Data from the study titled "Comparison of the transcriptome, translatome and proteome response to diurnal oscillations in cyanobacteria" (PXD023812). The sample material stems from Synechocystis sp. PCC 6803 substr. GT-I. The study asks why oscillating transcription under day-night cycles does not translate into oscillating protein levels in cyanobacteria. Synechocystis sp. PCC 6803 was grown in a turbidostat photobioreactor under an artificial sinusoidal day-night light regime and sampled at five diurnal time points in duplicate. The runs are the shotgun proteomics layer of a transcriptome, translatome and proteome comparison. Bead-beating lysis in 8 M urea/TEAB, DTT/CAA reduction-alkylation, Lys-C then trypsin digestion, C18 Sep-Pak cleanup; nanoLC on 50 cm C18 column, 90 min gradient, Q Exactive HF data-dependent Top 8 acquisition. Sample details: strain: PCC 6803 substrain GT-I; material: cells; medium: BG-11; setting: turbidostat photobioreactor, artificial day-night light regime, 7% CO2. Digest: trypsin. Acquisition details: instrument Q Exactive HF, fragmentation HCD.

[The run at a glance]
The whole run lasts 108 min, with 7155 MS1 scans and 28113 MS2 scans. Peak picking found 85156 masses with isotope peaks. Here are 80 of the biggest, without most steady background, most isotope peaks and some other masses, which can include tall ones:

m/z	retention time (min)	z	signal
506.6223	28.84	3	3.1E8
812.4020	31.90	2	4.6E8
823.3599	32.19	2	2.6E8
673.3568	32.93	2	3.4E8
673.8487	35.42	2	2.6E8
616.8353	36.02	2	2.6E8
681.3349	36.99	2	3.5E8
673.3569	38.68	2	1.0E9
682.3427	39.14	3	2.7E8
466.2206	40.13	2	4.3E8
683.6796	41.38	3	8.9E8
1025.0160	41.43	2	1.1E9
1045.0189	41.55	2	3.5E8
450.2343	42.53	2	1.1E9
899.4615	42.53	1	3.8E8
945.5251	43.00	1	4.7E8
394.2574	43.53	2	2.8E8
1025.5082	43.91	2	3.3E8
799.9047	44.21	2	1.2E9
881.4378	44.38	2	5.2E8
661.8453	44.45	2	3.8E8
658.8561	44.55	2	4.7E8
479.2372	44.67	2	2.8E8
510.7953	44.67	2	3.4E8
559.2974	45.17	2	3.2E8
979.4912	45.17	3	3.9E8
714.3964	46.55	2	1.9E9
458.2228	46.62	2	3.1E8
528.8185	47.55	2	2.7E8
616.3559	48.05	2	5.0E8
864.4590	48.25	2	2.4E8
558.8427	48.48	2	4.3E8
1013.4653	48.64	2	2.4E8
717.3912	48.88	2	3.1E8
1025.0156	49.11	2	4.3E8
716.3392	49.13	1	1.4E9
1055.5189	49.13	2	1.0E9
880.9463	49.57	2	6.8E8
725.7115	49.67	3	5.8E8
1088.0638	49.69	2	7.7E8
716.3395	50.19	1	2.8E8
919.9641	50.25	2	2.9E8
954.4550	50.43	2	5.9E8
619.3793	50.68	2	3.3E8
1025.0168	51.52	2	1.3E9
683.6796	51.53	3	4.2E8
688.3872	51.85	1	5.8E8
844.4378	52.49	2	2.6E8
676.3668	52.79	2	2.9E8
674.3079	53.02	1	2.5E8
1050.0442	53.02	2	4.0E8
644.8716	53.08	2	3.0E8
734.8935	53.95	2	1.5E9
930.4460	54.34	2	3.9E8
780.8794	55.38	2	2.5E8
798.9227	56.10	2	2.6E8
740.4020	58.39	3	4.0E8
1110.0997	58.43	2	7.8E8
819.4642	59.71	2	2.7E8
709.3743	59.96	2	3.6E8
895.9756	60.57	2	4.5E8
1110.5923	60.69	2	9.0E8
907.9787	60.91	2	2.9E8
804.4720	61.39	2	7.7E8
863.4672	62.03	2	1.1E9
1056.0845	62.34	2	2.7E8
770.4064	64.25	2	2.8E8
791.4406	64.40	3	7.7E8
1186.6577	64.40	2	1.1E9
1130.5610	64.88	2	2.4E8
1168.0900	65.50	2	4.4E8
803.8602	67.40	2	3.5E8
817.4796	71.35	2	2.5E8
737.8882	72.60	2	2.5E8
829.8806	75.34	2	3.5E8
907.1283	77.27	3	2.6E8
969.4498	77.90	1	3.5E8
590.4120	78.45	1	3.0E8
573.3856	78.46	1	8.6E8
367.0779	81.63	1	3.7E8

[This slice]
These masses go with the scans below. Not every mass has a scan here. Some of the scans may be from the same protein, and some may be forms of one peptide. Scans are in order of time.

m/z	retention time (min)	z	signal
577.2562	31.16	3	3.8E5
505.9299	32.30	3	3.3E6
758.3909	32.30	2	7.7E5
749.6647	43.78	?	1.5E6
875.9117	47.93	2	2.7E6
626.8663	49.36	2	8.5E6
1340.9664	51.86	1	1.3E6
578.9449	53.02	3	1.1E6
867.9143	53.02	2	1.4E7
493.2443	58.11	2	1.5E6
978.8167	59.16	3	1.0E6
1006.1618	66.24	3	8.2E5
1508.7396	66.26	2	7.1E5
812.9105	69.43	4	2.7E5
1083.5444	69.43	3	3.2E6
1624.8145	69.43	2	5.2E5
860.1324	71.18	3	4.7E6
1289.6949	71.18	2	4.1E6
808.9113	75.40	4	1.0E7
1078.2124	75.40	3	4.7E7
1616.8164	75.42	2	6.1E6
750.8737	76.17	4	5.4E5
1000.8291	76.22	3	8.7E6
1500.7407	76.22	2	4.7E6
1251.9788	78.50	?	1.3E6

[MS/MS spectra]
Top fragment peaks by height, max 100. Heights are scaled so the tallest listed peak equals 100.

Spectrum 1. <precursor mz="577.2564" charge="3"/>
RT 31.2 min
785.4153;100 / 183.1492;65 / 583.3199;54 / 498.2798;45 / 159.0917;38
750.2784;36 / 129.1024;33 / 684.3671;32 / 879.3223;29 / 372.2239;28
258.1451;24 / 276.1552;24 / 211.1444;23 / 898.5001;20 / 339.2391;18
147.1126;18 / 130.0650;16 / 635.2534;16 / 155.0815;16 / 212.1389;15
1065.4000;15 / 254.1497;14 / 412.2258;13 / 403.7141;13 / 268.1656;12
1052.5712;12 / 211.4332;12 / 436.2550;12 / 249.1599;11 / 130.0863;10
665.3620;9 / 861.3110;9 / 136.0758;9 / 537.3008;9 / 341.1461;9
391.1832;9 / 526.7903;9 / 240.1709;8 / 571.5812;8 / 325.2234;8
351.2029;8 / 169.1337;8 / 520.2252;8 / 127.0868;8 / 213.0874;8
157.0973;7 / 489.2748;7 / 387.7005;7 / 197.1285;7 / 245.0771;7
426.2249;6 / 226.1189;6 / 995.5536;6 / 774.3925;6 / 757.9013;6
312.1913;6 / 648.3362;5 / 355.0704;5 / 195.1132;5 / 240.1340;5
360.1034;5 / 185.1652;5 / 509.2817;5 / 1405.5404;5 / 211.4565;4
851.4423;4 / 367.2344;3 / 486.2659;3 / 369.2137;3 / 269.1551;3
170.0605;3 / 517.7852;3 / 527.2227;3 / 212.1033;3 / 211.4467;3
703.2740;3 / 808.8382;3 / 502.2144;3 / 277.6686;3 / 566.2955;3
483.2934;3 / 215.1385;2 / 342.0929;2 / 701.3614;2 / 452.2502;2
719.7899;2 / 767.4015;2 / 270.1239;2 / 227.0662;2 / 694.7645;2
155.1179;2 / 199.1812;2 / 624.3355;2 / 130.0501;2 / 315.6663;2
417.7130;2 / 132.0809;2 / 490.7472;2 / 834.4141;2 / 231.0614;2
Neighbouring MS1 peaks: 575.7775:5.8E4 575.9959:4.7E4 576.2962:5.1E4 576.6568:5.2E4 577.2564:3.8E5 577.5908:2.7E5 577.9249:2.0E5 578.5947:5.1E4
Proposed sequence: (+26)-LGKPDQWEDDEDEK [0.60]
Protein: Translation initiation factor IF-2 (infB, P72689), if the peptide is right
Matched peaks: 159.0917: imm(W), 750.2784: y6, 129.1024: y1-H2O, 879.3223: y7, 258.1451: y2-H2O, 276.1552: y2, 147.1126: y1, 635.2534: y5, 1065.4000: y8, 130.0863: y1-NH3, 665.3620: b6, 861.3110: y7-H2O, 537.3008: b5, 341.1461: int PDQ, 391.1832: y3, 571.5812: prec-NH3 3+, 325.2234: b3, 169.1337: a2, 520.2252: y4, 197.1285: b2, 426.2249: b7 2+, 648.3362: b6-NH3, 360.1034: int EDD, 1405.5404: y11, 851.4423: b7, 269.1551: b5 2+, 527.2227: int PDQW, 703.2740: y11 2+, 502.2144: y4-H2O, 342.0929: int EDD-H2O, 694.7645: y11-NH3 2+, 417.7130: b7-NH3 2+, 490.7472: b8 2+, 834.4141: b7-NH3

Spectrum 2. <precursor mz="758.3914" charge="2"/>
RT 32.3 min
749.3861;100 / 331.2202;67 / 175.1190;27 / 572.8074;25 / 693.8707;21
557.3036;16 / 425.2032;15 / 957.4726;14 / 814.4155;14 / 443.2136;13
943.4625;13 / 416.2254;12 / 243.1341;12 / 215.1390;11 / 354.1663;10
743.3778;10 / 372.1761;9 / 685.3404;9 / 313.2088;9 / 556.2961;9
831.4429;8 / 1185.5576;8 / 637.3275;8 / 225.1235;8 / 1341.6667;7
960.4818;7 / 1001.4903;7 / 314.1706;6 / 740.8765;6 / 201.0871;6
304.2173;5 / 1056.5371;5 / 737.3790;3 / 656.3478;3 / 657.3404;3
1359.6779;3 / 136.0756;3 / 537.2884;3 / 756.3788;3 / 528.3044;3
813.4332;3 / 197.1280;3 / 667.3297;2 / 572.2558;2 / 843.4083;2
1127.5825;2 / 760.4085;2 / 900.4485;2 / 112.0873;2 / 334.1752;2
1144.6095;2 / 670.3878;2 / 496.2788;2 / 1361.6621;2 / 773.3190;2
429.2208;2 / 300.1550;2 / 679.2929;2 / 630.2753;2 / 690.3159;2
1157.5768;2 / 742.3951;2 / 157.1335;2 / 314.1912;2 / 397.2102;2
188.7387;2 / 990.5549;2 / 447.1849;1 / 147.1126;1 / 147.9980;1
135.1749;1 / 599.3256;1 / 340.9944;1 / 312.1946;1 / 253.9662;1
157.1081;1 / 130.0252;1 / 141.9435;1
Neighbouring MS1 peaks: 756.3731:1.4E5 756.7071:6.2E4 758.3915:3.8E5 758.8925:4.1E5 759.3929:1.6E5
Proposed sequence: ELEALEASGGIDRR [0.99]
Protein: Small ribosomal subunit protein uS2 (rpsB, P74071)
Matched peaks: 749.3861: prec-H2O 2+, 331.2202: y2, 175.1190: y1, 572.8074: y11 2+, 693.8707: y13 2+, 425.2032: b4-H2O, 814.4155: y8-NH3, 443.2136: b4, 943.4625: y9-NH3, 416.2254: y8 2+, 243.1341: b2, 215.1390: a2, 354.1663: b3-H2O, 743.3778: y7-NH3, 372.1761: b3, 685.3404: b6, 313.2088: y2-H2O, 556.2961: b5, 831.4429: y8, 1185.5576: b12, 637.3275: y12 2+, 225.1235: b2-H2O, 1341.6667: b13, 960.4818: y9, 314.1706: int LEA, 201.0871: int EA, 1056.5371: y10-NH3, 656.3478: y6-NH3, 537.2884: y10 2+, 756.3788: b7, 528.3044: a5, 813.4332: y8-H2O, 667.3297: b6-H2O, 843.4083: b8, 1127.5825: y11-NH3, 760.4085: y7, 112.0873: imm(R-NH3), 1144.6095: y11, 429.2208: y3-NH3, 742.3951: y7-H2O, 314.1912: y2-NH3, 599.3256: y5-NH3, 157.1081: y1-H2O

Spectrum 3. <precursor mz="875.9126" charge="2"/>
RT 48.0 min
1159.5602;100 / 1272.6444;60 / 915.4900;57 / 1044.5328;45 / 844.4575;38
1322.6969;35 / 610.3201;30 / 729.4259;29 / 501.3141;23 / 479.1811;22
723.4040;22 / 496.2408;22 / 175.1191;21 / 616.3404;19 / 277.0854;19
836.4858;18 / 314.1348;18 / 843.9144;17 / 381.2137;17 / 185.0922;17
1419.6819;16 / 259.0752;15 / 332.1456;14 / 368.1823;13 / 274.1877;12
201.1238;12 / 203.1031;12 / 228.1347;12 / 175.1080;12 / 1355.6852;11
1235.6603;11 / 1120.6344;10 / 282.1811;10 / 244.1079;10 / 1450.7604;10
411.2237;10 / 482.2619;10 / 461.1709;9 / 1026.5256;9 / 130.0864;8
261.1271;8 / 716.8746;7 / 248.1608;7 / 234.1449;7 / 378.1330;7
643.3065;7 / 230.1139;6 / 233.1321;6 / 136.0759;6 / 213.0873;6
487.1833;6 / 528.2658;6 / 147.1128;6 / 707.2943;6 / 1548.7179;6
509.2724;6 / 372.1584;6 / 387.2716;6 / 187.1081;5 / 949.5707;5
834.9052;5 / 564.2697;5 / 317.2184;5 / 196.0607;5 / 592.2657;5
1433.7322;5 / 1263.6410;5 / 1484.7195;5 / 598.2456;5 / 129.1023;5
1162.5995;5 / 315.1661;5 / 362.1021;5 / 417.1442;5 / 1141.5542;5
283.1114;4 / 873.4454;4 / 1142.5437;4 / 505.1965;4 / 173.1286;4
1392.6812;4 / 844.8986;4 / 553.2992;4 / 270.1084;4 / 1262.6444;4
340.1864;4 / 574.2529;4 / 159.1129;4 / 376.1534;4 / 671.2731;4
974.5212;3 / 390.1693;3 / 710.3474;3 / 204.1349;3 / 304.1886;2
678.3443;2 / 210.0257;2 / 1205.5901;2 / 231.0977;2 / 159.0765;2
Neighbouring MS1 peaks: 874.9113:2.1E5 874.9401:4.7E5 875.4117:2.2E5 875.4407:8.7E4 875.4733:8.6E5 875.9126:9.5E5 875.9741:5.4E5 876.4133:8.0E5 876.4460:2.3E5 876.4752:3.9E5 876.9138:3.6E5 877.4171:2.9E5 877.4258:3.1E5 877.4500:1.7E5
Proposed sequence: TTEM(ox)LDEADLDNLVR [0.99]
Protein: Translation initiation factor IF-2 (infB, P72689)
Matched peaks: 1159.5602: y10, 1272.6444: y11, 915.4900: y8, 1044.5328: y9, 844.4575: y7, 729.4259: y6, 501.3141: y4, 479.1811: b4, 175.1191: y1, 616.3404: y5, 277.0854: int EM(ox), 314.1348: b3-H2O, 843.9144: prec-CH4SO 2+, 185.0922: b2-H2O, 1419.6819: y12, 259.0752: int EM(ox)-H2O, 332.1456: b3, 274.1877: y2, 203.1031: b2, 228.1347: int NL, 175.1080: a2, 1355.6852: y12-CH4SO, 461.1709: b4-H2O, 1026.5256: y9-H2O, 261.1271: int M(ox)L, 378.1330: int TEM(ox), 233.1321: int M(ox)L-CO, 213.0873: int TE-H2O, 528.2658: b5-CH4SO, 707.2943: b6, 1548.7179: y13, 372.1584: int EM(ox)L-H2O, 387.2716: y3, 564.2697: a5, 592.2657: b5, 1484.7195: y13-CH4SO, 1141.5542: y10-H2O, 1142.5437: y10-NH3, 505.1965: int EM(ox)LD, 574.2529: b5-H2O, 376.1534: int M(ox)LD, 390.1693: int EM(ox)L, 710.3474: y12 2+, 678.3443: y12-CH4SO 2+, 231.0977: int TE

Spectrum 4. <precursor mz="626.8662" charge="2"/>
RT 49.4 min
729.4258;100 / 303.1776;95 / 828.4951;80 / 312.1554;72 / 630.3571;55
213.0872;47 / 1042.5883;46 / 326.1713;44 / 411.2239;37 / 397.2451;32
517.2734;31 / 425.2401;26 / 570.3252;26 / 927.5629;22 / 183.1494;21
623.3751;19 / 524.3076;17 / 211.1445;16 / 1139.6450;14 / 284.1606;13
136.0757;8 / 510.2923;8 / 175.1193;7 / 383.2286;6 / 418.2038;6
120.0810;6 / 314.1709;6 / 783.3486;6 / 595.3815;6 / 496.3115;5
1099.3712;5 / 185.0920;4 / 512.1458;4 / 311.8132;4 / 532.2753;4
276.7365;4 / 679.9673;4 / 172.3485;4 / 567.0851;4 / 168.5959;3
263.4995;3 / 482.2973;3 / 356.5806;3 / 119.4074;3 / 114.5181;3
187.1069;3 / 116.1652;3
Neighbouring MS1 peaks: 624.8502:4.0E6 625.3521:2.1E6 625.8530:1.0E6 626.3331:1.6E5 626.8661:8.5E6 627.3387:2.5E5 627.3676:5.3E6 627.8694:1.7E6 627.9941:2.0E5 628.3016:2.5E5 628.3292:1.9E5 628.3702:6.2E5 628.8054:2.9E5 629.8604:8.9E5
Proposed sequence: LPDVVVIVDQR [0.99]
Protein: Small ribosomal subunit protein uS2 (rpsB, P74071)
Matched peaks: 729.4258: y6, 303.1776: y2, 828.4951: y7, 312.1554: int PDV, 630.3571: y5, 213.0872: int PD, 1042.5883: y9, 326.1713: b3, 411.2239: int PDVV, 397.2451: a4, 517.2734: y4, 425.2401: b4, 570.3252: y10 2+, 927.5629: y8, 183.1494: a2, 623.3751: b6, 524.3076: b5, 211.1445: b2, 1139.6450: y10, 510.2923: int PDVVV, 175.1193: y1, 418.2038: y3, 314.1709: int DVV, 595.3815: a6, 496.3115: a5, 185.0920: int PD-CO

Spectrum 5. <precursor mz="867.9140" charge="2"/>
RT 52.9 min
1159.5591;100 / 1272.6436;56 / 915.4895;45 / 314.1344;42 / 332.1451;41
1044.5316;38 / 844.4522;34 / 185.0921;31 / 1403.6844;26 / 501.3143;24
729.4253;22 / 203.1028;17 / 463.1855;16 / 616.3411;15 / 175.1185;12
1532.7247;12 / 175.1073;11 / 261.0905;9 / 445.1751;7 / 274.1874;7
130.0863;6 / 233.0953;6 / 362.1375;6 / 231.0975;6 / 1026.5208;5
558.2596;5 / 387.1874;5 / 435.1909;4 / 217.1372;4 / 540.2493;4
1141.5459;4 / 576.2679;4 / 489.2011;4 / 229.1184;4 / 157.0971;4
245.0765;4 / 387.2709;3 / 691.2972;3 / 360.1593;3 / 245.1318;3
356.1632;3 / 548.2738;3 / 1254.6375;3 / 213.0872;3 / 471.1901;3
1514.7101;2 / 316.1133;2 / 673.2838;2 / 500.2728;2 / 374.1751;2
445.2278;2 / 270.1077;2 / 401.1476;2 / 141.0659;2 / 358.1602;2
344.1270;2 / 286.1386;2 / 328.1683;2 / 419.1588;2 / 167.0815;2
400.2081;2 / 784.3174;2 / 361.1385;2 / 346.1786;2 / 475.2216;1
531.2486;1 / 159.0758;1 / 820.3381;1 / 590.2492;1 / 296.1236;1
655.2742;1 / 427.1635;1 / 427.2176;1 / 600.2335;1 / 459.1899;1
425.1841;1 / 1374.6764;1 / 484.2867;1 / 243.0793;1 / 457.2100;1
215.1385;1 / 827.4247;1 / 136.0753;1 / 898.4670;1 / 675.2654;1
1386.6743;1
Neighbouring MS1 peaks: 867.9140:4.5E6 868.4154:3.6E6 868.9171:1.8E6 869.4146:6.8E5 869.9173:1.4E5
Relative to scan 3, the neutral mass is about 16.00 Da lighter. Recurring here: scan 3's y4, y5, y6, y7, y8, y9, y10 and y11. Moved by the same mass: that scan's b4 to 463.1855, b5 to 576.2679, b6 to 691.2972, y12 to 1403.6844, y13 to 1532.7247.
Proposed sequence: TTEMLDEADLDNLVR [0.99]
Protein: Translation initiation factor IF-2 (infB, P72689)
Matched peaks: 1159.5591: y10, 1272.6436: y11, 915.4895: y8, 314.1344: b3-H2O, 332.1451: b3, 1044.5316: y9, 844.4522: y7, 185.0921: b2-H2O, 1403.6844: y12, 501.3143: y4, 729.4253: y6, 203.1028: b2, 463.1855: b4, 616.3411: y5, 175.1185: y1, 1532.7247: y13, 175.1073: a2, 261.0905: int EM, 445.1751: b4-H2O, 274.1874: y2, 233.0953: int EM-CO, 362.1375: int TEM, 231.0975: int TE, 1026.5208: y9-H2O, 558.2596: b5-H2O, 435.1909: a4, 217.1372: int ML-CO, 1141.5459: y10-H2O, 576.2679: b5, 489.2011: int EMLD, 229.1184: int LD, 245.0765: int DE, 387.2709: y3, 691.2972: b6, 360.1593: int MLD, 245.1318: int ML, 356.1632: int EML-H2O, 548.2738: a5, 1254.6375: y11-H2O, 213.0872: int TE-H2O, 1514.7101: y13-H2O, 316.1133: int DEA, 673.2838: b6-H2O, 374.1751: int EML, 358.1602: int LDE, 344.1270: int TEM-H2O, 475.2216: int TEML, 820.3381: b7, 484.2867: y4-NH3, 243.0793: int EM-H2O, 827.4247: y7-NH3, 898.4670: y8-NH3

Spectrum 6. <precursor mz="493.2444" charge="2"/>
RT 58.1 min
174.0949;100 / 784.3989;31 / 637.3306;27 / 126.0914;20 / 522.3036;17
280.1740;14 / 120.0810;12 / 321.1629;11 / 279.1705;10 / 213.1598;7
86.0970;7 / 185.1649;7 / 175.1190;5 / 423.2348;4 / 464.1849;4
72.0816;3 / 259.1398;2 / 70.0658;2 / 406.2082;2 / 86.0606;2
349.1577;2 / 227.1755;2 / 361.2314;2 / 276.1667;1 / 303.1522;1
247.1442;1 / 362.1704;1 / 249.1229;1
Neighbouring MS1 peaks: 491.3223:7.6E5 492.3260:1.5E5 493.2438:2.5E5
Proposed sequence: not identified

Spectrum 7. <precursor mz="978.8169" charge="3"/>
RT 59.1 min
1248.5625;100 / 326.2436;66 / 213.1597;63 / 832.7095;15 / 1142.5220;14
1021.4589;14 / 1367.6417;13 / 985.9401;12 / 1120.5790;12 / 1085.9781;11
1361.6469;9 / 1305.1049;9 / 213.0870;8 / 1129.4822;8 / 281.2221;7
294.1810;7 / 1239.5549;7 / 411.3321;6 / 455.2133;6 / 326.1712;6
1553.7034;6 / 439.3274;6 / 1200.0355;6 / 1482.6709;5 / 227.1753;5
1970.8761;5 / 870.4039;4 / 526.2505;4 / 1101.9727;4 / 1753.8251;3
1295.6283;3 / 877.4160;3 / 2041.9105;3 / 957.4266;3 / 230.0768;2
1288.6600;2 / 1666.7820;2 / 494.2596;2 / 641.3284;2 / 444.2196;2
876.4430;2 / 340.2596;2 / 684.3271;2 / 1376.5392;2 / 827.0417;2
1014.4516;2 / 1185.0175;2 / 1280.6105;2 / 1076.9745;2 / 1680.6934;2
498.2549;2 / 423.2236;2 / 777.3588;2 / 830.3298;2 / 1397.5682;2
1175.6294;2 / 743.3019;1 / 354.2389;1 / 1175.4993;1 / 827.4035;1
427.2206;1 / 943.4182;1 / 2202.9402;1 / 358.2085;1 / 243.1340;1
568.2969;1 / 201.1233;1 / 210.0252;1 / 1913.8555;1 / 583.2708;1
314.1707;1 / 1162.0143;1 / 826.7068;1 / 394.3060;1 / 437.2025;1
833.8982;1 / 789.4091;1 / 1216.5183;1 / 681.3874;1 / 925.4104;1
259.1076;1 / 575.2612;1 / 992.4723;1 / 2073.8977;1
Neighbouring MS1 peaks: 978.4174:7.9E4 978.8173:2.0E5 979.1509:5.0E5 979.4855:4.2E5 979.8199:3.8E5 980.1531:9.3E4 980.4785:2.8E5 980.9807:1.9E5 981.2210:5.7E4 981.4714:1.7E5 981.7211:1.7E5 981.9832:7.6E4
Proposed sequence: LVLLPDLEAGC(cam)SLADSC(cam)PPREFAEFK [0.99]
Protein: Quinolinate synthase (nadA, P74578)
Matched peaks: 1248.5625: y22 2+, 326.2436: b3, 213.1597: b2, 1142.5220: y20 2+, 1021.4589: y18 2+, 1367.6417: y11, 985.9401: y17 2+, 1120.5790: y9, 1085.9781: y19 2+, 1361.6469: y24 2+, 1305.1049: y23 2+, 213.0870: int PD, 294.1810: y2, 1239.5549: y22-H2O 2+, 411.3321: a4, 455.2133: int PDLE, 326.1712: int LPD, 1553.7034: y13, 439.3274: b4, 1200.0355: y21 2+, 1482.6709: y12, 227.1753: int LL, 1970.8761: y17, 870.4039: y23 3+, 526.2505: int PDLEA, 1753.8251: y15, 877.4160: y15 2+, 2041.9105: y18, 957.4266: y16 2+, 1666.7820: y14, 494.2596: y4, 641.3284: y5, 684.3271: y11 2+, 1280.6105: y10, 1076.9745: y19-H2O 2+, 423.2236: y3, 777.3588: y13 2+, 243.1340: int LE, 201.1233: int SL, 1913.8555: y16, 583.2708: int PDLEAG, 314.1707: int LEA, 833.8982: y14 2+

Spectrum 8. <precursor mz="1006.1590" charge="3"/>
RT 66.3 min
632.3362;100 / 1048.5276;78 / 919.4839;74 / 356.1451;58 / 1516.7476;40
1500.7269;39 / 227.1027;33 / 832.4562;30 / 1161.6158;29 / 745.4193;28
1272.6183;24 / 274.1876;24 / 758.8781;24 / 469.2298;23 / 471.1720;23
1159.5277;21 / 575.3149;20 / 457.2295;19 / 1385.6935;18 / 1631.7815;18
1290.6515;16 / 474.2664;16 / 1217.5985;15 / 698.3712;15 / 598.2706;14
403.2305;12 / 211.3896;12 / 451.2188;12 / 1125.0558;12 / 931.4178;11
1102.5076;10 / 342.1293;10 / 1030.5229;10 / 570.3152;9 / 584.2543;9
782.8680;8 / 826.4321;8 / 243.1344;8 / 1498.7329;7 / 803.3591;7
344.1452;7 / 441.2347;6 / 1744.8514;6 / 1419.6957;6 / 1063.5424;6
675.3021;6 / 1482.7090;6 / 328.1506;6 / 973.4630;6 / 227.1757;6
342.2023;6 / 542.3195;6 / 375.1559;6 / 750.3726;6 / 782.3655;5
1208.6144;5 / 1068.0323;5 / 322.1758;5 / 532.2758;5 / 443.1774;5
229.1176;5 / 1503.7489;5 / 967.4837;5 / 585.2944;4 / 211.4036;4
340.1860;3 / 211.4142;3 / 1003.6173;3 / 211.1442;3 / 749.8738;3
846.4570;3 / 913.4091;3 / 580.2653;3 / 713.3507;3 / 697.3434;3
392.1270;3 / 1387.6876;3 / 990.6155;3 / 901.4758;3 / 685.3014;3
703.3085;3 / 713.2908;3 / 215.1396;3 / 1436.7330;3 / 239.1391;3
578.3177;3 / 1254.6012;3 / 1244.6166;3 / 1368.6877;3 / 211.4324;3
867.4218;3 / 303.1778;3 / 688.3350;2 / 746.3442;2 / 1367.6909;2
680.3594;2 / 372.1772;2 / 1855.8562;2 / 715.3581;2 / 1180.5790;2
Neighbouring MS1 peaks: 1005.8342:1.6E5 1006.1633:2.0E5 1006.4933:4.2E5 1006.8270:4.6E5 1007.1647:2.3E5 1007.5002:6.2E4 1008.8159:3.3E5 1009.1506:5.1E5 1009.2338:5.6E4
Proposed sequence: LLDDIQGAM(ox)EGLLDPEEIESSLGTAEVR [0.99]
Protein: Translation initiation factor IF-2 (infB, P72689)
Matched peaks: 632.3362: y6, 1048.5276: y10, 919.4839: y9, 356.1451: int PEE, 1516.7476: y14, 1500.7269: b14, 227.1027: int PE, 832.4562: y8, 1161.6158: y11, 745.4193: y7, 1272.6183: b12, 274.1876: y2, 758.8781: y14 2+, 469.2298: int PEEI, 471.1720: int DPEE, 1159.5277: b11, 575.3149: y5, 457.2295: b4, 1385.6935: b13, 1631.7815: y15, 1290.6515: y12, 474.2664: y4, 698.3712: b6, 598.2706: int PEEIE, 403.2305: y3, 1102.5076: b10, 342.1293: int DPE, 1030.5229: y10-H2O, 570.3152: b5, 826.4321: b8, 243.1344: int EI, 1498.7329: y14-H2O, 344.1452: int LDD, 1744.8514: y16, 1419.6957: y13, 1482.7090: b14-H2O, 973.4630: b9, 227.1757: b2, 342.2023: b3, 542.3195: a5, 1208.6144: b12-CH4SO, 229.1176: int LD, 749.8738: y14-H2O 2+, 901.4758: y9-H2O, 685.3014: int PEEIES, 215.1396: int EI-CO, 1436.7330: b14-CH4SO, 1254.6012: b12-H2O, 1244.6166: a12, 1368.6877: b13-H2O isotope, 1367.6909: b13-H2O, 680.3594: b6-H2O, 372.1772: int EEI, 1855.8562: b17

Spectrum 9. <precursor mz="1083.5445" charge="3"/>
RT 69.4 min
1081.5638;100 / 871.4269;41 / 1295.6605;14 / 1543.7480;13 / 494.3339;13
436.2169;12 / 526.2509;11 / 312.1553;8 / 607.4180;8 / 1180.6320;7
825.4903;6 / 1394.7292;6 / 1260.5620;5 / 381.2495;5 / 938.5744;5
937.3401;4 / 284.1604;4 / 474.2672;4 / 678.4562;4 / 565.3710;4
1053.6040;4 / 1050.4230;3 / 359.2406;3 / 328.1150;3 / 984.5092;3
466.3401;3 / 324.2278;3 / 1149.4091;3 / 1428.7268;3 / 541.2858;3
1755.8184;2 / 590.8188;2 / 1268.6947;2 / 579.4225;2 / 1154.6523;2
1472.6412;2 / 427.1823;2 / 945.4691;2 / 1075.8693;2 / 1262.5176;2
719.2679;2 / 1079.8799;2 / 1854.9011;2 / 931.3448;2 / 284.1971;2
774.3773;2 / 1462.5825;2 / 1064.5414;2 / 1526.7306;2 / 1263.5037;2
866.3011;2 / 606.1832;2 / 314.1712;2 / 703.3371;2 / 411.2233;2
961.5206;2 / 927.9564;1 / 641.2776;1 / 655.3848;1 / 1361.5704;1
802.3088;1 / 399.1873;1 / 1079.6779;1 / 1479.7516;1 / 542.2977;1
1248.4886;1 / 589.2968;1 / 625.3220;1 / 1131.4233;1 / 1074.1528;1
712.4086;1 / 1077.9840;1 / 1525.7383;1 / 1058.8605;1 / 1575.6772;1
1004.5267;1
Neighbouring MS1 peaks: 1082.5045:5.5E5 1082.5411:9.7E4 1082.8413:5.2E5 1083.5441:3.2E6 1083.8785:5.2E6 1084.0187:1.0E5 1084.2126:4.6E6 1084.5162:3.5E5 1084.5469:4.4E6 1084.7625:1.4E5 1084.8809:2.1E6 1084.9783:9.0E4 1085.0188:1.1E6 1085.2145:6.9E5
Proposed sequence: LGIPIIAM(ox)LDTNC(cam)DPDVVDVPIPANDDAIR [0.99]
Protein: Small ribosomal subunit protein uS2 (rpsB, P74071)
Matched peaks: 1081.5638: y10, 871.4269: y8, 1295.6605: y12, 1543.7480: b14, 494.3339: b5, 436.2169: y8 2+, 526.2509: int PDVVD, 312.1553: int PDV, 607.4180: b6, 1180.6320: y11, 825.4903: b8, 1394.7292: y13, 381.2495: b4, 938.5744: b9, 474.2672: y4, 678.4562: b7, 1053.6040: b10, 359.2406: y3, 328.1150: int DPD, 984.5092: y9, 466.3401: a5, 324.2278: int IPI, 1428.7268: b13, 541.2858: y10 2+, 1755.8184: b16, 590.8188: y11 2+, 1268.6947: b12, 579.4225: a6, 1154.6523: b11, 427.1823: int DPDV, 1854.9011: b17, 284.1971: b3, 774.3773: y7, 1064.5414: y10-NH3, 1526.7306: b14-NH3, 314.1712: int DVV, 703.3371: y6, 411.2233: int PDVV, 655.3848: int PIIAM(ox)L, 1479.7516: b14-CH4SO, 542.2977: int PIIAM(ox), 589.2968: y5, 625.3220: int PDVVDV, 1525.7383: b14-H2O

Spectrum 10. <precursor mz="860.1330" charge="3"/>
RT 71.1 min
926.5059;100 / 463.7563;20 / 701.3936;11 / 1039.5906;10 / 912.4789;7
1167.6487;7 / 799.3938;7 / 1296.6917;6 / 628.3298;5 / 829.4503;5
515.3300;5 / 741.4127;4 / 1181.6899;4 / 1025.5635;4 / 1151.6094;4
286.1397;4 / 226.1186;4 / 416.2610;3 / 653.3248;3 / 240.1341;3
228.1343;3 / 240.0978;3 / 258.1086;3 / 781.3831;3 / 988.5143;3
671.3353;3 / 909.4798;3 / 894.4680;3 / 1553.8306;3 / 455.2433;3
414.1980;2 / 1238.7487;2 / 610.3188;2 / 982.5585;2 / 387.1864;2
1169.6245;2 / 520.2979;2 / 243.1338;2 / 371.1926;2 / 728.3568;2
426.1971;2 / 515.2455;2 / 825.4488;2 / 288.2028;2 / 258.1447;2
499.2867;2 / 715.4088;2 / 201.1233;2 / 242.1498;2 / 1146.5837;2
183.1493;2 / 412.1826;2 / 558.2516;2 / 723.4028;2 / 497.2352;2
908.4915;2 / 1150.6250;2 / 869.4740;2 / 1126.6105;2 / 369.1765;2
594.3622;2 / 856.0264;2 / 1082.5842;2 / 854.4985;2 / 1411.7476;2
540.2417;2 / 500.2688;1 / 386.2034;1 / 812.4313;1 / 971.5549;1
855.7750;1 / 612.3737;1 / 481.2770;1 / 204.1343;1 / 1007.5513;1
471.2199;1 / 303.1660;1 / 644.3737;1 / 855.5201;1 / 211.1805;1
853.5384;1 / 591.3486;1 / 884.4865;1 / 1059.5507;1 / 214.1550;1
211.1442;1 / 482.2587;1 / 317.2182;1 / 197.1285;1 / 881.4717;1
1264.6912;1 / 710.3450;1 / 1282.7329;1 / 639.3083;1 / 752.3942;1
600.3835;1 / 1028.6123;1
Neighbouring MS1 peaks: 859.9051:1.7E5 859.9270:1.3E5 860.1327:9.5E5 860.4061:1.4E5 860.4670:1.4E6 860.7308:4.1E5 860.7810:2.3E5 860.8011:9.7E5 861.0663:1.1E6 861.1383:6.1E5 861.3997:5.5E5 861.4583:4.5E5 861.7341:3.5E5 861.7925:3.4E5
Proposed sequence: ADVQGSLGAILGSLEQLPQGEVQIR [0.99]
Protein: Translation initiation factor IF-2 (infB, P72689)
Matched peaks: 926.5059: y8, 463.7563: y8 2+, 701.3936: y6, 1039.5906: y9, 912.4789: b10, 1167.6487: y10, 799.3938: b9, 1296.6917: y11, 829.4503: y7, 515.3300: y4, 1025.5635: b11, 1151.6094: b13-H2O, 286.1397: b3, 226.1186: int PQ, 416.2610: y3, 653.3248: b7-H2O, 228.1343: int VQ, 240.0978: int EQ-H2O, 258.1086: int EQ, 781.3831: b9-H2O, 671.3353: b7, 909.4798: y8-NH3, 894.4680: b10-H2O, 1553.8306: y14, 455.2433: y8-NH3 2+, 414.1980: b4, 1169.6245: b13, 520.2979: y9 2+, 243.1338: int LE, 371.1926: int LEQ, 728.3568: b8, 825.4488: y15-NH3 2+, 288.2028: y2, 258.1447: a3, 201.1233: int SL, 242.1498: int QL, 183.1493: int LP-CO, 412.1826: int PQGE, 558.2516: b6, 908.4915: y8-H2O, 1150.6250: y10-NH3, 1082.5842: b12, 1411.7476: b15, 540.2417: b6-H2O, 386.2034: a4, 812.4313: y7-NH3, 1007.5513: b11-H2O, 471.2199: b5, 644.3737: y5, 884.4865: a10, 214.1550: int QL-CO, 211.1442: int LP, 1264.6912: b14-H2O, 710.3450: b8-H2O, 639.3083: int PQGEVQ
Apparently also in the isolation window: EVASGLMSSDDAAEASAYFDFVIGK (3+, m/z 860.73): 204.1343: y2, 317.2182: y3, 387.1864: b4, 988.5143: y8, 1059.5507: y9, 1146.5837: y10

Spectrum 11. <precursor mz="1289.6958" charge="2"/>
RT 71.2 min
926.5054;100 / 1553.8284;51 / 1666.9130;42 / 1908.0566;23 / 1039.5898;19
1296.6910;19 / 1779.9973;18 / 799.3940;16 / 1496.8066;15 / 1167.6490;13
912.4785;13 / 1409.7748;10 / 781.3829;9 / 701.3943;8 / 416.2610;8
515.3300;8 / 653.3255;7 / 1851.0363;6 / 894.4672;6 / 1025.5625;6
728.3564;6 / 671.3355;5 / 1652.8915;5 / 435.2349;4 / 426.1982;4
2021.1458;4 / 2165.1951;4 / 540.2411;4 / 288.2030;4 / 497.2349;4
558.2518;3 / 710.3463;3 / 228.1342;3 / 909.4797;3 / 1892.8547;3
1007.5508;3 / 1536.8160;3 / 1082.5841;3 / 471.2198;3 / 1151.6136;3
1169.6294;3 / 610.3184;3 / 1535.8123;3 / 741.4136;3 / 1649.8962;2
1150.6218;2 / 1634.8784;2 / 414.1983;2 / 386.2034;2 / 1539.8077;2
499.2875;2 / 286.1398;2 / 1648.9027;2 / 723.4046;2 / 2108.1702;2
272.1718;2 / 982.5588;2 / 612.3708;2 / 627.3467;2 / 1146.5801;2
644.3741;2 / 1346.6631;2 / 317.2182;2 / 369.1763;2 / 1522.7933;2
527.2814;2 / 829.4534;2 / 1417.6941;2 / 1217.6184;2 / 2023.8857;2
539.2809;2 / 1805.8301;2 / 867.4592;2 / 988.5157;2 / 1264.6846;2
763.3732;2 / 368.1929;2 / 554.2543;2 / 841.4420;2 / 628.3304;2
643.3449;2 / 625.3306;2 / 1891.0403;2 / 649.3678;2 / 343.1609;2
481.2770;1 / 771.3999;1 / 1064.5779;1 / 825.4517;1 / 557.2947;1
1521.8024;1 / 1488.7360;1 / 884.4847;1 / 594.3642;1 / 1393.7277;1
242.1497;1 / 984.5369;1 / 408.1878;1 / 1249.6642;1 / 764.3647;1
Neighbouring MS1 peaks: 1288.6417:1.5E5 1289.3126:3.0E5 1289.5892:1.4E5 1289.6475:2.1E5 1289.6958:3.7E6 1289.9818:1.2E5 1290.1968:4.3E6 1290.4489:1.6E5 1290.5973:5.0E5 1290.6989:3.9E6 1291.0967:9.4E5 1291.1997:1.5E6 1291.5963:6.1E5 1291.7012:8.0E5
Same neutral mass as scan 10, at another charge and at about the same time. The peaks in common include scan 10's y5, y6, y7, y8, y9, y10, y11 and y14.
Proposed sequence: ADVQGSLGAILGSLEQLPQGEVQIR [0.99]
Protein: Translation initiation factor IF-2 (infB, P72689)
Matched peaks: 926.5054: y8, 1553.8284: y14, 1666.9130: y15, 1908.0566: y18, 1039.5898: y9, 1296.6910: y11, 1779.9973: y16, 799.3940: b9, 1496.8066: y13, 1167.6490: y10, 912.4785: b10, 1409.7748: y12, 781.3829: b9-H2O, 701.3943: y6, 416.2610: y3, 515.3300: y4, 653.3255: b7-H2O, 1851.0363: y17, 894.4672: b10-H2O, 1025.5625: b11, 728.3564: b8, 671.3355: b7, 1652.8915: b17, 2021.1458: y19, 2165.1951: y21, 540.2411: b6-H2O, 288.2030: y2, 558.2518: b6, 710.3463: b8-H2O, 228.1342: int VQ, 909.4797: y8-NH3, 1007.5508: b11-H2O, 1536.8160: y14-H2O isotope, 1082.5841: b12, 471.2198: b5, 1151.6136: b13-H2O, 1535.8123: y14-H2O, 1649.8962: y15-NH3, 1150.6218: y10-NH3, 1634.8784: b17-H2O, 414.1983: b4, 386.2034: a4, 1539.8077: b16, 286.1398: b3, 1648.9027: y15-H2O, 2108.1702: y20, 627.3467: y5-NH3, 644.3741: y5, 1522.7933: b16-H2O isotope, 829.4534: y7, 1264.6846: b14-H2O, 643.3449: a7, 1891.0403: y18-NH3, 343.1609: int DVQ, 771.3999: a9, 1064.5779: b12-H2O, 825.4517: y15-NH3 2+, 1521.8024: b16-H2O, 884.4847: a10, 1393.7277: b15-H2O, 242.1497: int QL
Apparently also in the isolation window: EVASGLMSSDDAAEASAYFDFVIGK (2+, m/z 1290.59): 317.2182: y3, 557.2947: b6, 988.5157: y8, 1146.5801: y10, 1217.6184: y11, 1346.6631: y12, 1417.6941: y13, 1488.7360: y14, 1805.8301: y17, 1892.8547: y18, 2023.8857: y19

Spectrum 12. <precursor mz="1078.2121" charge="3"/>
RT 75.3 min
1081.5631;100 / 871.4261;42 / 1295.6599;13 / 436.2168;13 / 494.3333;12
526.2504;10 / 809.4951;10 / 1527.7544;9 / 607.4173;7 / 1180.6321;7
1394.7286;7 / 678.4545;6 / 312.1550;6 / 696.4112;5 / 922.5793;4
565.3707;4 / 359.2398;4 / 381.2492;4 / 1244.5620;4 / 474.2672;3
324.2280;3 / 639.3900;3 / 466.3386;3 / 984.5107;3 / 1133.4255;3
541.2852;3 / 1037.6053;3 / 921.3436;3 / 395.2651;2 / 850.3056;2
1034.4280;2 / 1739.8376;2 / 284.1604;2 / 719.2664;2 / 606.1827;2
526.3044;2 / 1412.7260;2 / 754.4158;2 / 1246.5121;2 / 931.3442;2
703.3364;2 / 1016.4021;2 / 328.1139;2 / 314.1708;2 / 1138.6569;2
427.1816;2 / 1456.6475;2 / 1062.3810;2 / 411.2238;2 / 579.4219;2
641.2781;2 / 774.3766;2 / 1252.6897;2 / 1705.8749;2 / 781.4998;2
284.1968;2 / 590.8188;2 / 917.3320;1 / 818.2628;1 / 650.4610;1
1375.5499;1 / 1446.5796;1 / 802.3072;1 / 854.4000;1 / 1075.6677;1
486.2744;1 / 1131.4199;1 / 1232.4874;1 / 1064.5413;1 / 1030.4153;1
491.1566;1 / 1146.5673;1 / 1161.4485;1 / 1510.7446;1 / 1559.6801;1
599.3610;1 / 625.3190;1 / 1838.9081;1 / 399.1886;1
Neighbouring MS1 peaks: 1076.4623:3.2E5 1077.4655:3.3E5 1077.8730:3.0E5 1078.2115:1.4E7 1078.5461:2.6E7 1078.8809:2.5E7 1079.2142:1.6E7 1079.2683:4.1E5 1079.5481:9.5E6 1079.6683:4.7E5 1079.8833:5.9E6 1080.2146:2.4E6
Compared with scan 9, this peptide measures about 16.00 Da lighter. The peaks in common include scan 9's y8 2+, y9, y10, y10 2+, y11, y11 2+, y12 and y13. Shifted by that mass: scan 9's b8 to 809.4951, b9 to 922.5793, b10 to 1037.6053, b11 to 1138.6569, b12 to 1252.6897.
Proposed sequence: LGIPIIAMLDTNC(cam)DPDVVDVPIPANDDAIR [0.99]
Protein: Small ribosomal subunit protein uS2 (rpsB, P74071)
Matched peaks: 1081.5631: y10, 871.4261: y8, 1295.6599: y12, 436.2168: y8 2+, 494.3333: b5, 526.2504: int PDVVD, 809.4951: b8, 1527.7544: b14, 607.4173: b6, 1180.6321: y11, 1394.7286: y13, 678.4545: b7, 312.1550: int PDV, 922.5793: b9, 359.2398: y3, 381.2492: b4, 474.2672: y4, 324.2280: int IPI, 639.3900: int PIIAML, 466.3386: a5, 984.5107: y9, 541.2852: y10 2+, 1037.6053: b10, 395.2651: int PIIA, 1739.8376: b16, 526.3044: int PIIAM, 1412.7260: b13, 703.3364: y6, 328.1139: int DPD, 314.1708: int DVV, 1138.6569: b11, 427.1816: int DPDV, 411.2238: int PDVV, 579.4219: a6, 774.3766: y7, 1252.6897: b12, 1705.8749: y16, 781.4998: a8, 284.1968: b3, 590.8188: y11 2+, 650.4610: a7, 854.4000: y8-NH3, 1064.5413: y10-NH3, 491.1566: int DTNC(cam), 625.3190: int PDVVDV, 1838.9081: b17

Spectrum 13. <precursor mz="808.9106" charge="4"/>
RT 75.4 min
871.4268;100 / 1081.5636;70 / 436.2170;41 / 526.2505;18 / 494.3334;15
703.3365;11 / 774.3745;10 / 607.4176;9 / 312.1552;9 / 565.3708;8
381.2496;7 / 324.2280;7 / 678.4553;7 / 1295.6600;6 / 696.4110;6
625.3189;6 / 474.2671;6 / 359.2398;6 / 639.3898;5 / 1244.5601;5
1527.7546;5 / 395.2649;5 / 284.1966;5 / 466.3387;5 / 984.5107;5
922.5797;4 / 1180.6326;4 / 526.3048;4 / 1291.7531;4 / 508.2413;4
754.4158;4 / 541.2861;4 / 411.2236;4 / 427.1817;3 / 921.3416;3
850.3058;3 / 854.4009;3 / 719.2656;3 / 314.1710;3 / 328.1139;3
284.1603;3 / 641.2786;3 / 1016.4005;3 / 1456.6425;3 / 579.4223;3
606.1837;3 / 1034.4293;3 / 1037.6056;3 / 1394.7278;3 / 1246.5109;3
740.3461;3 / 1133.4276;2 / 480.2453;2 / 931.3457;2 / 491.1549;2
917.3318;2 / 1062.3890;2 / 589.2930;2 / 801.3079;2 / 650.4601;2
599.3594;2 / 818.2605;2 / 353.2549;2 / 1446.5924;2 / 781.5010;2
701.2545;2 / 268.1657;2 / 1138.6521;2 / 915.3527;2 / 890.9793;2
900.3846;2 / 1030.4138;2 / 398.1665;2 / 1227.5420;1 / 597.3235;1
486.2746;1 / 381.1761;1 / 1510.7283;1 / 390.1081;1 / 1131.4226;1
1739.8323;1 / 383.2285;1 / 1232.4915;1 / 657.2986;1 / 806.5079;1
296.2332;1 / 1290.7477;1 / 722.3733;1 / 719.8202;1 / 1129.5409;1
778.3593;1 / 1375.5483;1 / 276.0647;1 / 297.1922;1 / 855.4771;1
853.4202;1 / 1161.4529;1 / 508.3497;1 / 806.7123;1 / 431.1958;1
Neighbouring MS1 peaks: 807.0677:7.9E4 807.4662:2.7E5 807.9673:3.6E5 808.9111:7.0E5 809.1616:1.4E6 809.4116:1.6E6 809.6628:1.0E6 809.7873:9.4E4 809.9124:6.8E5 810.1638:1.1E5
Same neutral mass as scan 12, at another charge and at about the same time. Recurring here: scan 12's y8, y8 2+, y9, y10, y10 2+, y11, y12 and y13.
Proposed sequence: LGIPIIAMLDTNC(cam)DPDVVDVPIPANDDAIR [0.99]
Protein: Small ribosomal subunit protein uS2 (rpsB, P74071)
Matched peaks: 871.4268: y8, 1081.5636: y10, 436.2170: y8 2+, 526.2505: int PDVVD, 494.3334: b5, 703.3365: y6, 774.3745: y7, 607.4176: b6, 312.1552: int PDV, 381.2496: b4, 324.2280: int IPI, 678.4553: b7, 1295.6600: y12, 625.3189: int PDVVDV, 474.2671: y4, 359.2398: y3, 639.3898: int PIIAML, 1527.7546: b14, 395.2649: int PIIA, 284.1966: b3, 466.3387: a5, 984.5107: y9, 922.5797: b9, 1180.6326: y11, 526.3048: int PIIAM, 541.2861: y10 2+, 411.2236: int PDVV, 427.1817: int DPDV, 854.4009: y8-NH3, 314.1710: int DVV, 328.1139: int DPD, 579.4223: a6, 1037.6056: b10, 1394.7278: y13, 491.1549: int DTNC(cam), 589.2930: y5, 650.4601: a7, 353.2549: a4, 268.1657: int GIP, 1138.6521: b11, 398.1665: int PAND, 1510.7283: b14-NH3, 390.1081: int NC(cam)D, 1739.8323: b16, 276.0647: int C(cam)D, 853.4202: y8-H2O, 431.1958: int AMLD

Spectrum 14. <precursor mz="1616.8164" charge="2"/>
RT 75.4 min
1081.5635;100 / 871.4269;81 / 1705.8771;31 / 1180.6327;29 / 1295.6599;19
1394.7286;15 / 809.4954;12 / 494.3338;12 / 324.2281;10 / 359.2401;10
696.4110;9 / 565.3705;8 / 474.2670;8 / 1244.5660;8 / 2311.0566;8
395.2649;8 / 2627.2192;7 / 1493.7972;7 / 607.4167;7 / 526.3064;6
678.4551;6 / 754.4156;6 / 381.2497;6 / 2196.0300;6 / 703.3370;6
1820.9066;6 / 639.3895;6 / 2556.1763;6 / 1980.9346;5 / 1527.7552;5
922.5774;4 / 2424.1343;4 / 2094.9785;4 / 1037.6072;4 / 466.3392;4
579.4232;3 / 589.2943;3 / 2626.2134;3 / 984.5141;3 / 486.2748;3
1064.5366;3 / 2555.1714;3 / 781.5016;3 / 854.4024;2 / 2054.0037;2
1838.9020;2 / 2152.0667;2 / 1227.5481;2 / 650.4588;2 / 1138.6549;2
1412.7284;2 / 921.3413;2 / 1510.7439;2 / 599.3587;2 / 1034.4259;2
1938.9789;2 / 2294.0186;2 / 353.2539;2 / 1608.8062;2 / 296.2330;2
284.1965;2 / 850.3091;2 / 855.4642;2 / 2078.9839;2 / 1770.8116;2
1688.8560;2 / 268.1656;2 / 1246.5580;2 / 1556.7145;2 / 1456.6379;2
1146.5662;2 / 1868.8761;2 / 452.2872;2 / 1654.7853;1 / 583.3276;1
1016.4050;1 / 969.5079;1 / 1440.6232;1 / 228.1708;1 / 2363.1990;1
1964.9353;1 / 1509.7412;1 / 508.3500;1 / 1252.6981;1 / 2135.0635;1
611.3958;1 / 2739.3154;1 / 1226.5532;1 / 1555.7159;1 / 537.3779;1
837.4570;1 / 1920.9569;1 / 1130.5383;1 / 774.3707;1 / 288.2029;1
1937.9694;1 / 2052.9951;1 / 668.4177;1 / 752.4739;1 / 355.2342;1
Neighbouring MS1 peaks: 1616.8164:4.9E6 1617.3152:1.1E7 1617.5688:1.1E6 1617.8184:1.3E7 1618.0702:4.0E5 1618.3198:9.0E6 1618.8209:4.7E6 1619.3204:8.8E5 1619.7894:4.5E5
The same neutral mass as scan 12, at another charge and at about the same time. Shared peaks include that scan's y7, y8, y9, y10, y11, y12, y13 and y16.
Proposed sequence: LGIPIIAMLDTNC(cam)DPDVVDVPIPANDDAIR [0.99]
Protein: Small ribosomal subunit protein uS2 (rpsB, P74071)
Matched peaks: 1081.5635: y10, 871.4269: y8, 1705.8771: y16, 1180.6327: y11, 1295.6599: y12, 1394.7286: y13, 809.4954: b8, 494.3338: b5, 324.2281: int IPI, 359.2401: y3, 474.2670: y4, 2311.0566: y21, 395.2649: int PIIA, 2627.2192: y24 isotope, 1493.7972: y14, 607.4167: b6, 526.3064: int PIIAM, 678.4551: b7, 381.2497: b4, 2196.0300: y20, 703.3370: y6, 1820.9066: y17, 639.3895: int PIIAML, 2556.1763: y23 isotope, 1980.9346: y18, 1527.7552: b14, 922.5774: b9, 2424.1343: y22, 2094.9785: y19, 1037.6072: b10, 466.3392: a5, 579.4232: a6, 589.2943: y5, 2626.2134: y24, 984.5141: y9, 1064.5366: y10-NH3, 2555.1714: y23, 781.5016: a8, 854.4024: y8-NH3, 2054.0037: b19 isotope, 1838.9020: b17, 2152.0667: b20, 650.4588: a7, 1138.6549: b11, 1412.7284: b13, 1510.7439: b14-H2O isotope, 1938.9789: b18 isotope, 2294.0186: y21-NH3, 353.2539: a4, 284.1965: b3, 1688.8560: y16-NH3, 268.1656: int GIP, 1509.7412: b14-H2O, 1252.6981: b12, 2739.3154: y25, 1920.9569: b18-NH3, 774.3707: y7, 288.2029: y2, 1937.9694: b18, 2052.9951: b19

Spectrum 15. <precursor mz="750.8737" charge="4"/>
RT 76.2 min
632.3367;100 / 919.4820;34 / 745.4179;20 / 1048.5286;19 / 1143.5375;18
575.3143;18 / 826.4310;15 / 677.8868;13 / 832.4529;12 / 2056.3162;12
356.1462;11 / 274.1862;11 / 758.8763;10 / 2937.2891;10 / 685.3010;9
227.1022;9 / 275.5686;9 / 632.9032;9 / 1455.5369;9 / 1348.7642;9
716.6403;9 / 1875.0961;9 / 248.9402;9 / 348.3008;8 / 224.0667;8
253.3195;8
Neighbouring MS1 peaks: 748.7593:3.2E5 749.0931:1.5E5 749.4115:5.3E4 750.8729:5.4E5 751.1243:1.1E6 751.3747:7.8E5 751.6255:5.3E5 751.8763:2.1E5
Against scan 8, this peptide measures about 15.99 Da lighter. Recurring here: scan 8's y2, y5, y6, y7, y8, y9, y10 and y14 2+. Shifted by that mass: that scan's b11 to 1143.5375.
Proposed sequence: LLDDIQGAMEGLLDPEEIESSLGTAEVR [0.90]
Protein: Translation initiation factor IF-2 (infB, P72689)
Matched peaks: 632.3367: y6, 919.4820: y9, 745.4179: y7, 1048.5286: y10, 1143.5375: b11, 575.3143: y5, 826.4310: b8, 832.4529: y8, 356.1462: int PEE, 274.1862: y2, 758.8763: y14 2+, 685.3010: int PEEIES, 227.1022: int PE

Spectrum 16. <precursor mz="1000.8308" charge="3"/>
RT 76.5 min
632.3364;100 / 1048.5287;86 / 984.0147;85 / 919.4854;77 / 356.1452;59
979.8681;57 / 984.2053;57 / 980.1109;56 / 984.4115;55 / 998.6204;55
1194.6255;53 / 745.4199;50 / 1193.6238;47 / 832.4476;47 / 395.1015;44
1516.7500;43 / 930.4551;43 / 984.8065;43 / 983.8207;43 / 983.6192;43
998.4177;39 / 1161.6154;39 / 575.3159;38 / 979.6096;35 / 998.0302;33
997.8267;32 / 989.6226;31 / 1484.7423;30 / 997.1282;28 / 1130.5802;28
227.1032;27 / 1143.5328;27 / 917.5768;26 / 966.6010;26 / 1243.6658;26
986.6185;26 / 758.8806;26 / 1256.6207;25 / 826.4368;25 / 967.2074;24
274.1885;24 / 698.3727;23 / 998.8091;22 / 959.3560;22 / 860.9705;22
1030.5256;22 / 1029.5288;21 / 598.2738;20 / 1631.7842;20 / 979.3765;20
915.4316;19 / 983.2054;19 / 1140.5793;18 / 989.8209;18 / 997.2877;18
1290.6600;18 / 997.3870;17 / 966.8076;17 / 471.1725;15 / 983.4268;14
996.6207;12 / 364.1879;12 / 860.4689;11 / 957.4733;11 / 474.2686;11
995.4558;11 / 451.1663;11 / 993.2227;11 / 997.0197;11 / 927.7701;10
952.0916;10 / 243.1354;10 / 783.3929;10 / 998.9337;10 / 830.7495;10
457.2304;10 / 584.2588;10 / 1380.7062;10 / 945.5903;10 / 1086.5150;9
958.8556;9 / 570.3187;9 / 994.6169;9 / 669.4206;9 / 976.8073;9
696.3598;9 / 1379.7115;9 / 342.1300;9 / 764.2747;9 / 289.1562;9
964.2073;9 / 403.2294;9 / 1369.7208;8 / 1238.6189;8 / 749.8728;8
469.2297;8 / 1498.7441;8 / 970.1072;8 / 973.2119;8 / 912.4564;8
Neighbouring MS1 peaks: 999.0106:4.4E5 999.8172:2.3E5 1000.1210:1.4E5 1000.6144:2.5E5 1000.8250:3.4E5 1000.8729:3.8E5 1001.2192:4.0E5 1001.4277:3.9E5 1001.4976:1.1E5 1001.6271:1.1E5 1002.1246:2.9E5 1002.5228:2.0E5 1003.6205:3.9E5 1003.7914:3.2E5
The same neutral mass as scan 15, in a different charge state and at about the same time. Shared peaks include that scan's y2, y5, y6, y7, y8, y9, y10 and y14 2+.
Proposed sequence: LLDDIQGAMEGLLDPEEIESSLGTAEVR [0.99]
Protein: Translation initiation factor IF-2 (infB, P72689)
Matched peaks: 632.3364: y6, 1048.5287: y10, 919.4854: y9, 356.1452: int PEE, 745.4199: y7, 832.4476: y8, 1516.7500: y14, 1161.6154: y11, 575.3159: y5, 1484.7423: b14, 1143.5328: b11, 758.8806: y14 2+, 1256.6207: b12, 826.4368: b8, 274.1885: y2, 698.3727: b6, 1030.5256: y10-H2O, 598.2738: int PEEIE, 1631.7842: y15, 1290.6600: y12, 471.1725: int DPEE, 957.4733: b9, 474.2686: y4, 457.2304: b4, 1086.5150: b10, 570.3187: b5, 342.1300: int DPE, 403.2294: y3, 1369.7208: b13, 1238.6189: b12-H2O, 749.8728: y14-H2O 2+, 469.2297: int PEEI, 1498.7441: y14-H2O

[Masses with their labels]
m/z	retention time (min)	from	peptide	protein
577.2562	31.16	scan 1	(+26)-LGKPDQWEDDEDEK (uncertain)	infB, if the peptide is right
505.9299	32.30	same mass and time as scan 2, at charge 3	ELEALEASGGIDRR	rpsB
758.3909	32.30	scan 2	ELEALEASGGIDRR	rpsB
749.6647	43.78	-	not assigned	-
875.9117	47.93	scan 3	TTEM(ox)LDEADLDNLVR	infB
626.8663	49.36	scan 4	LPDVVVIVDQR	rpsB
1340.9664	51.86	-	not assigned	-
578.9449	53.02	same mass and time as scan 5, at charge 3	TTEMLDEADLDNLVR	infB
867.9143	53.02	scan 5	TTEMLDEADLDNLVR	infB
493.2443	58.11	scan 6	not assigned	-
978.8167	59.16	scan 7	LVLLPDLEAGC(cam)SLADSC(cam)PPREFAEFK	nadA
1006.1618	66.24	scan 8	LLDDIQGAM(ox)EGLLDPEEIESSLGTAEVR	infB
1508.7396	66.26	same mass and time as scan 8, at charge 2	LLDDIQGAM(ox)EGLLDPEEIESSLGTAEVR	infB
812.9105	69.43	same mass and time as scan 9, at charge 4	LGIPIIAM(ox)LDTNC(cam)DPDVVDVPIPANDDAIR	rpsB
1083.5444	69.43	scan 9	LGIPIIAM(ox)LDTNC(cam)DPDVVDVPIPANDDAIR	rpsB
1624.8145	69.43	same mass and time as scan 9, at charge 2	LGIPIIAM(ox)LDTNC(cam)DPDVVDVPIPANDDAIR	rpsB
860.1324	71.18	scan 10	ADVQGSLGAILGSLEQLPQGEVQIR	infB
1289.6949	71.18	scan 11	ADVQGSLGAILGSLEQLPQGEVQIR	infB
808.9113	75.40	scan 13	LGIPIIAMLDTNC(cam)DPDVVDVPIPANDDAIR	rpsB
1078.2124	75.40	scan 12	LGIPIIAMLDTNC(cam)DPDVVDVPIPANDDAIR	rpsB
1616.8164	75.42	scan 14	LGIPIIAMLDTNC(cam)DPDVVDVPIPANDDAIR	rpsB
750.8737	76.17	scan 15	LLDDIQGAMEGLLDPEEIESSLGTAEVR	infB
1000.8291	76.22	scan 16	LLDDIQGAMEGLLDPEEIESSLGTAEVR	infB
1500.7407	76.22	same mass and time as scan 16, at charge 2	LLDDIQGAMEGLLDPEEIESSLGTAEVR	infB
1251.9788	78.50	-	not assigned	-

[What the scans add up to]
- Scans 2, 4, 9, 12, 13 and 14: 3 peptides of Small ribosomal subunit protein uS2 (rpsB, P74071). These scans cover residues 116-129, 157-167 and 179-208 of its 269 residues.
- Scans 3, 5, 8, 10, 11, 15 and 16: 3 peptides of Translation initiation factor IF-2 (infB, P72689). These scans cover residues 479-493, 806-830 and 885-912 of its 1001 residues. Scan 1 may belong here too.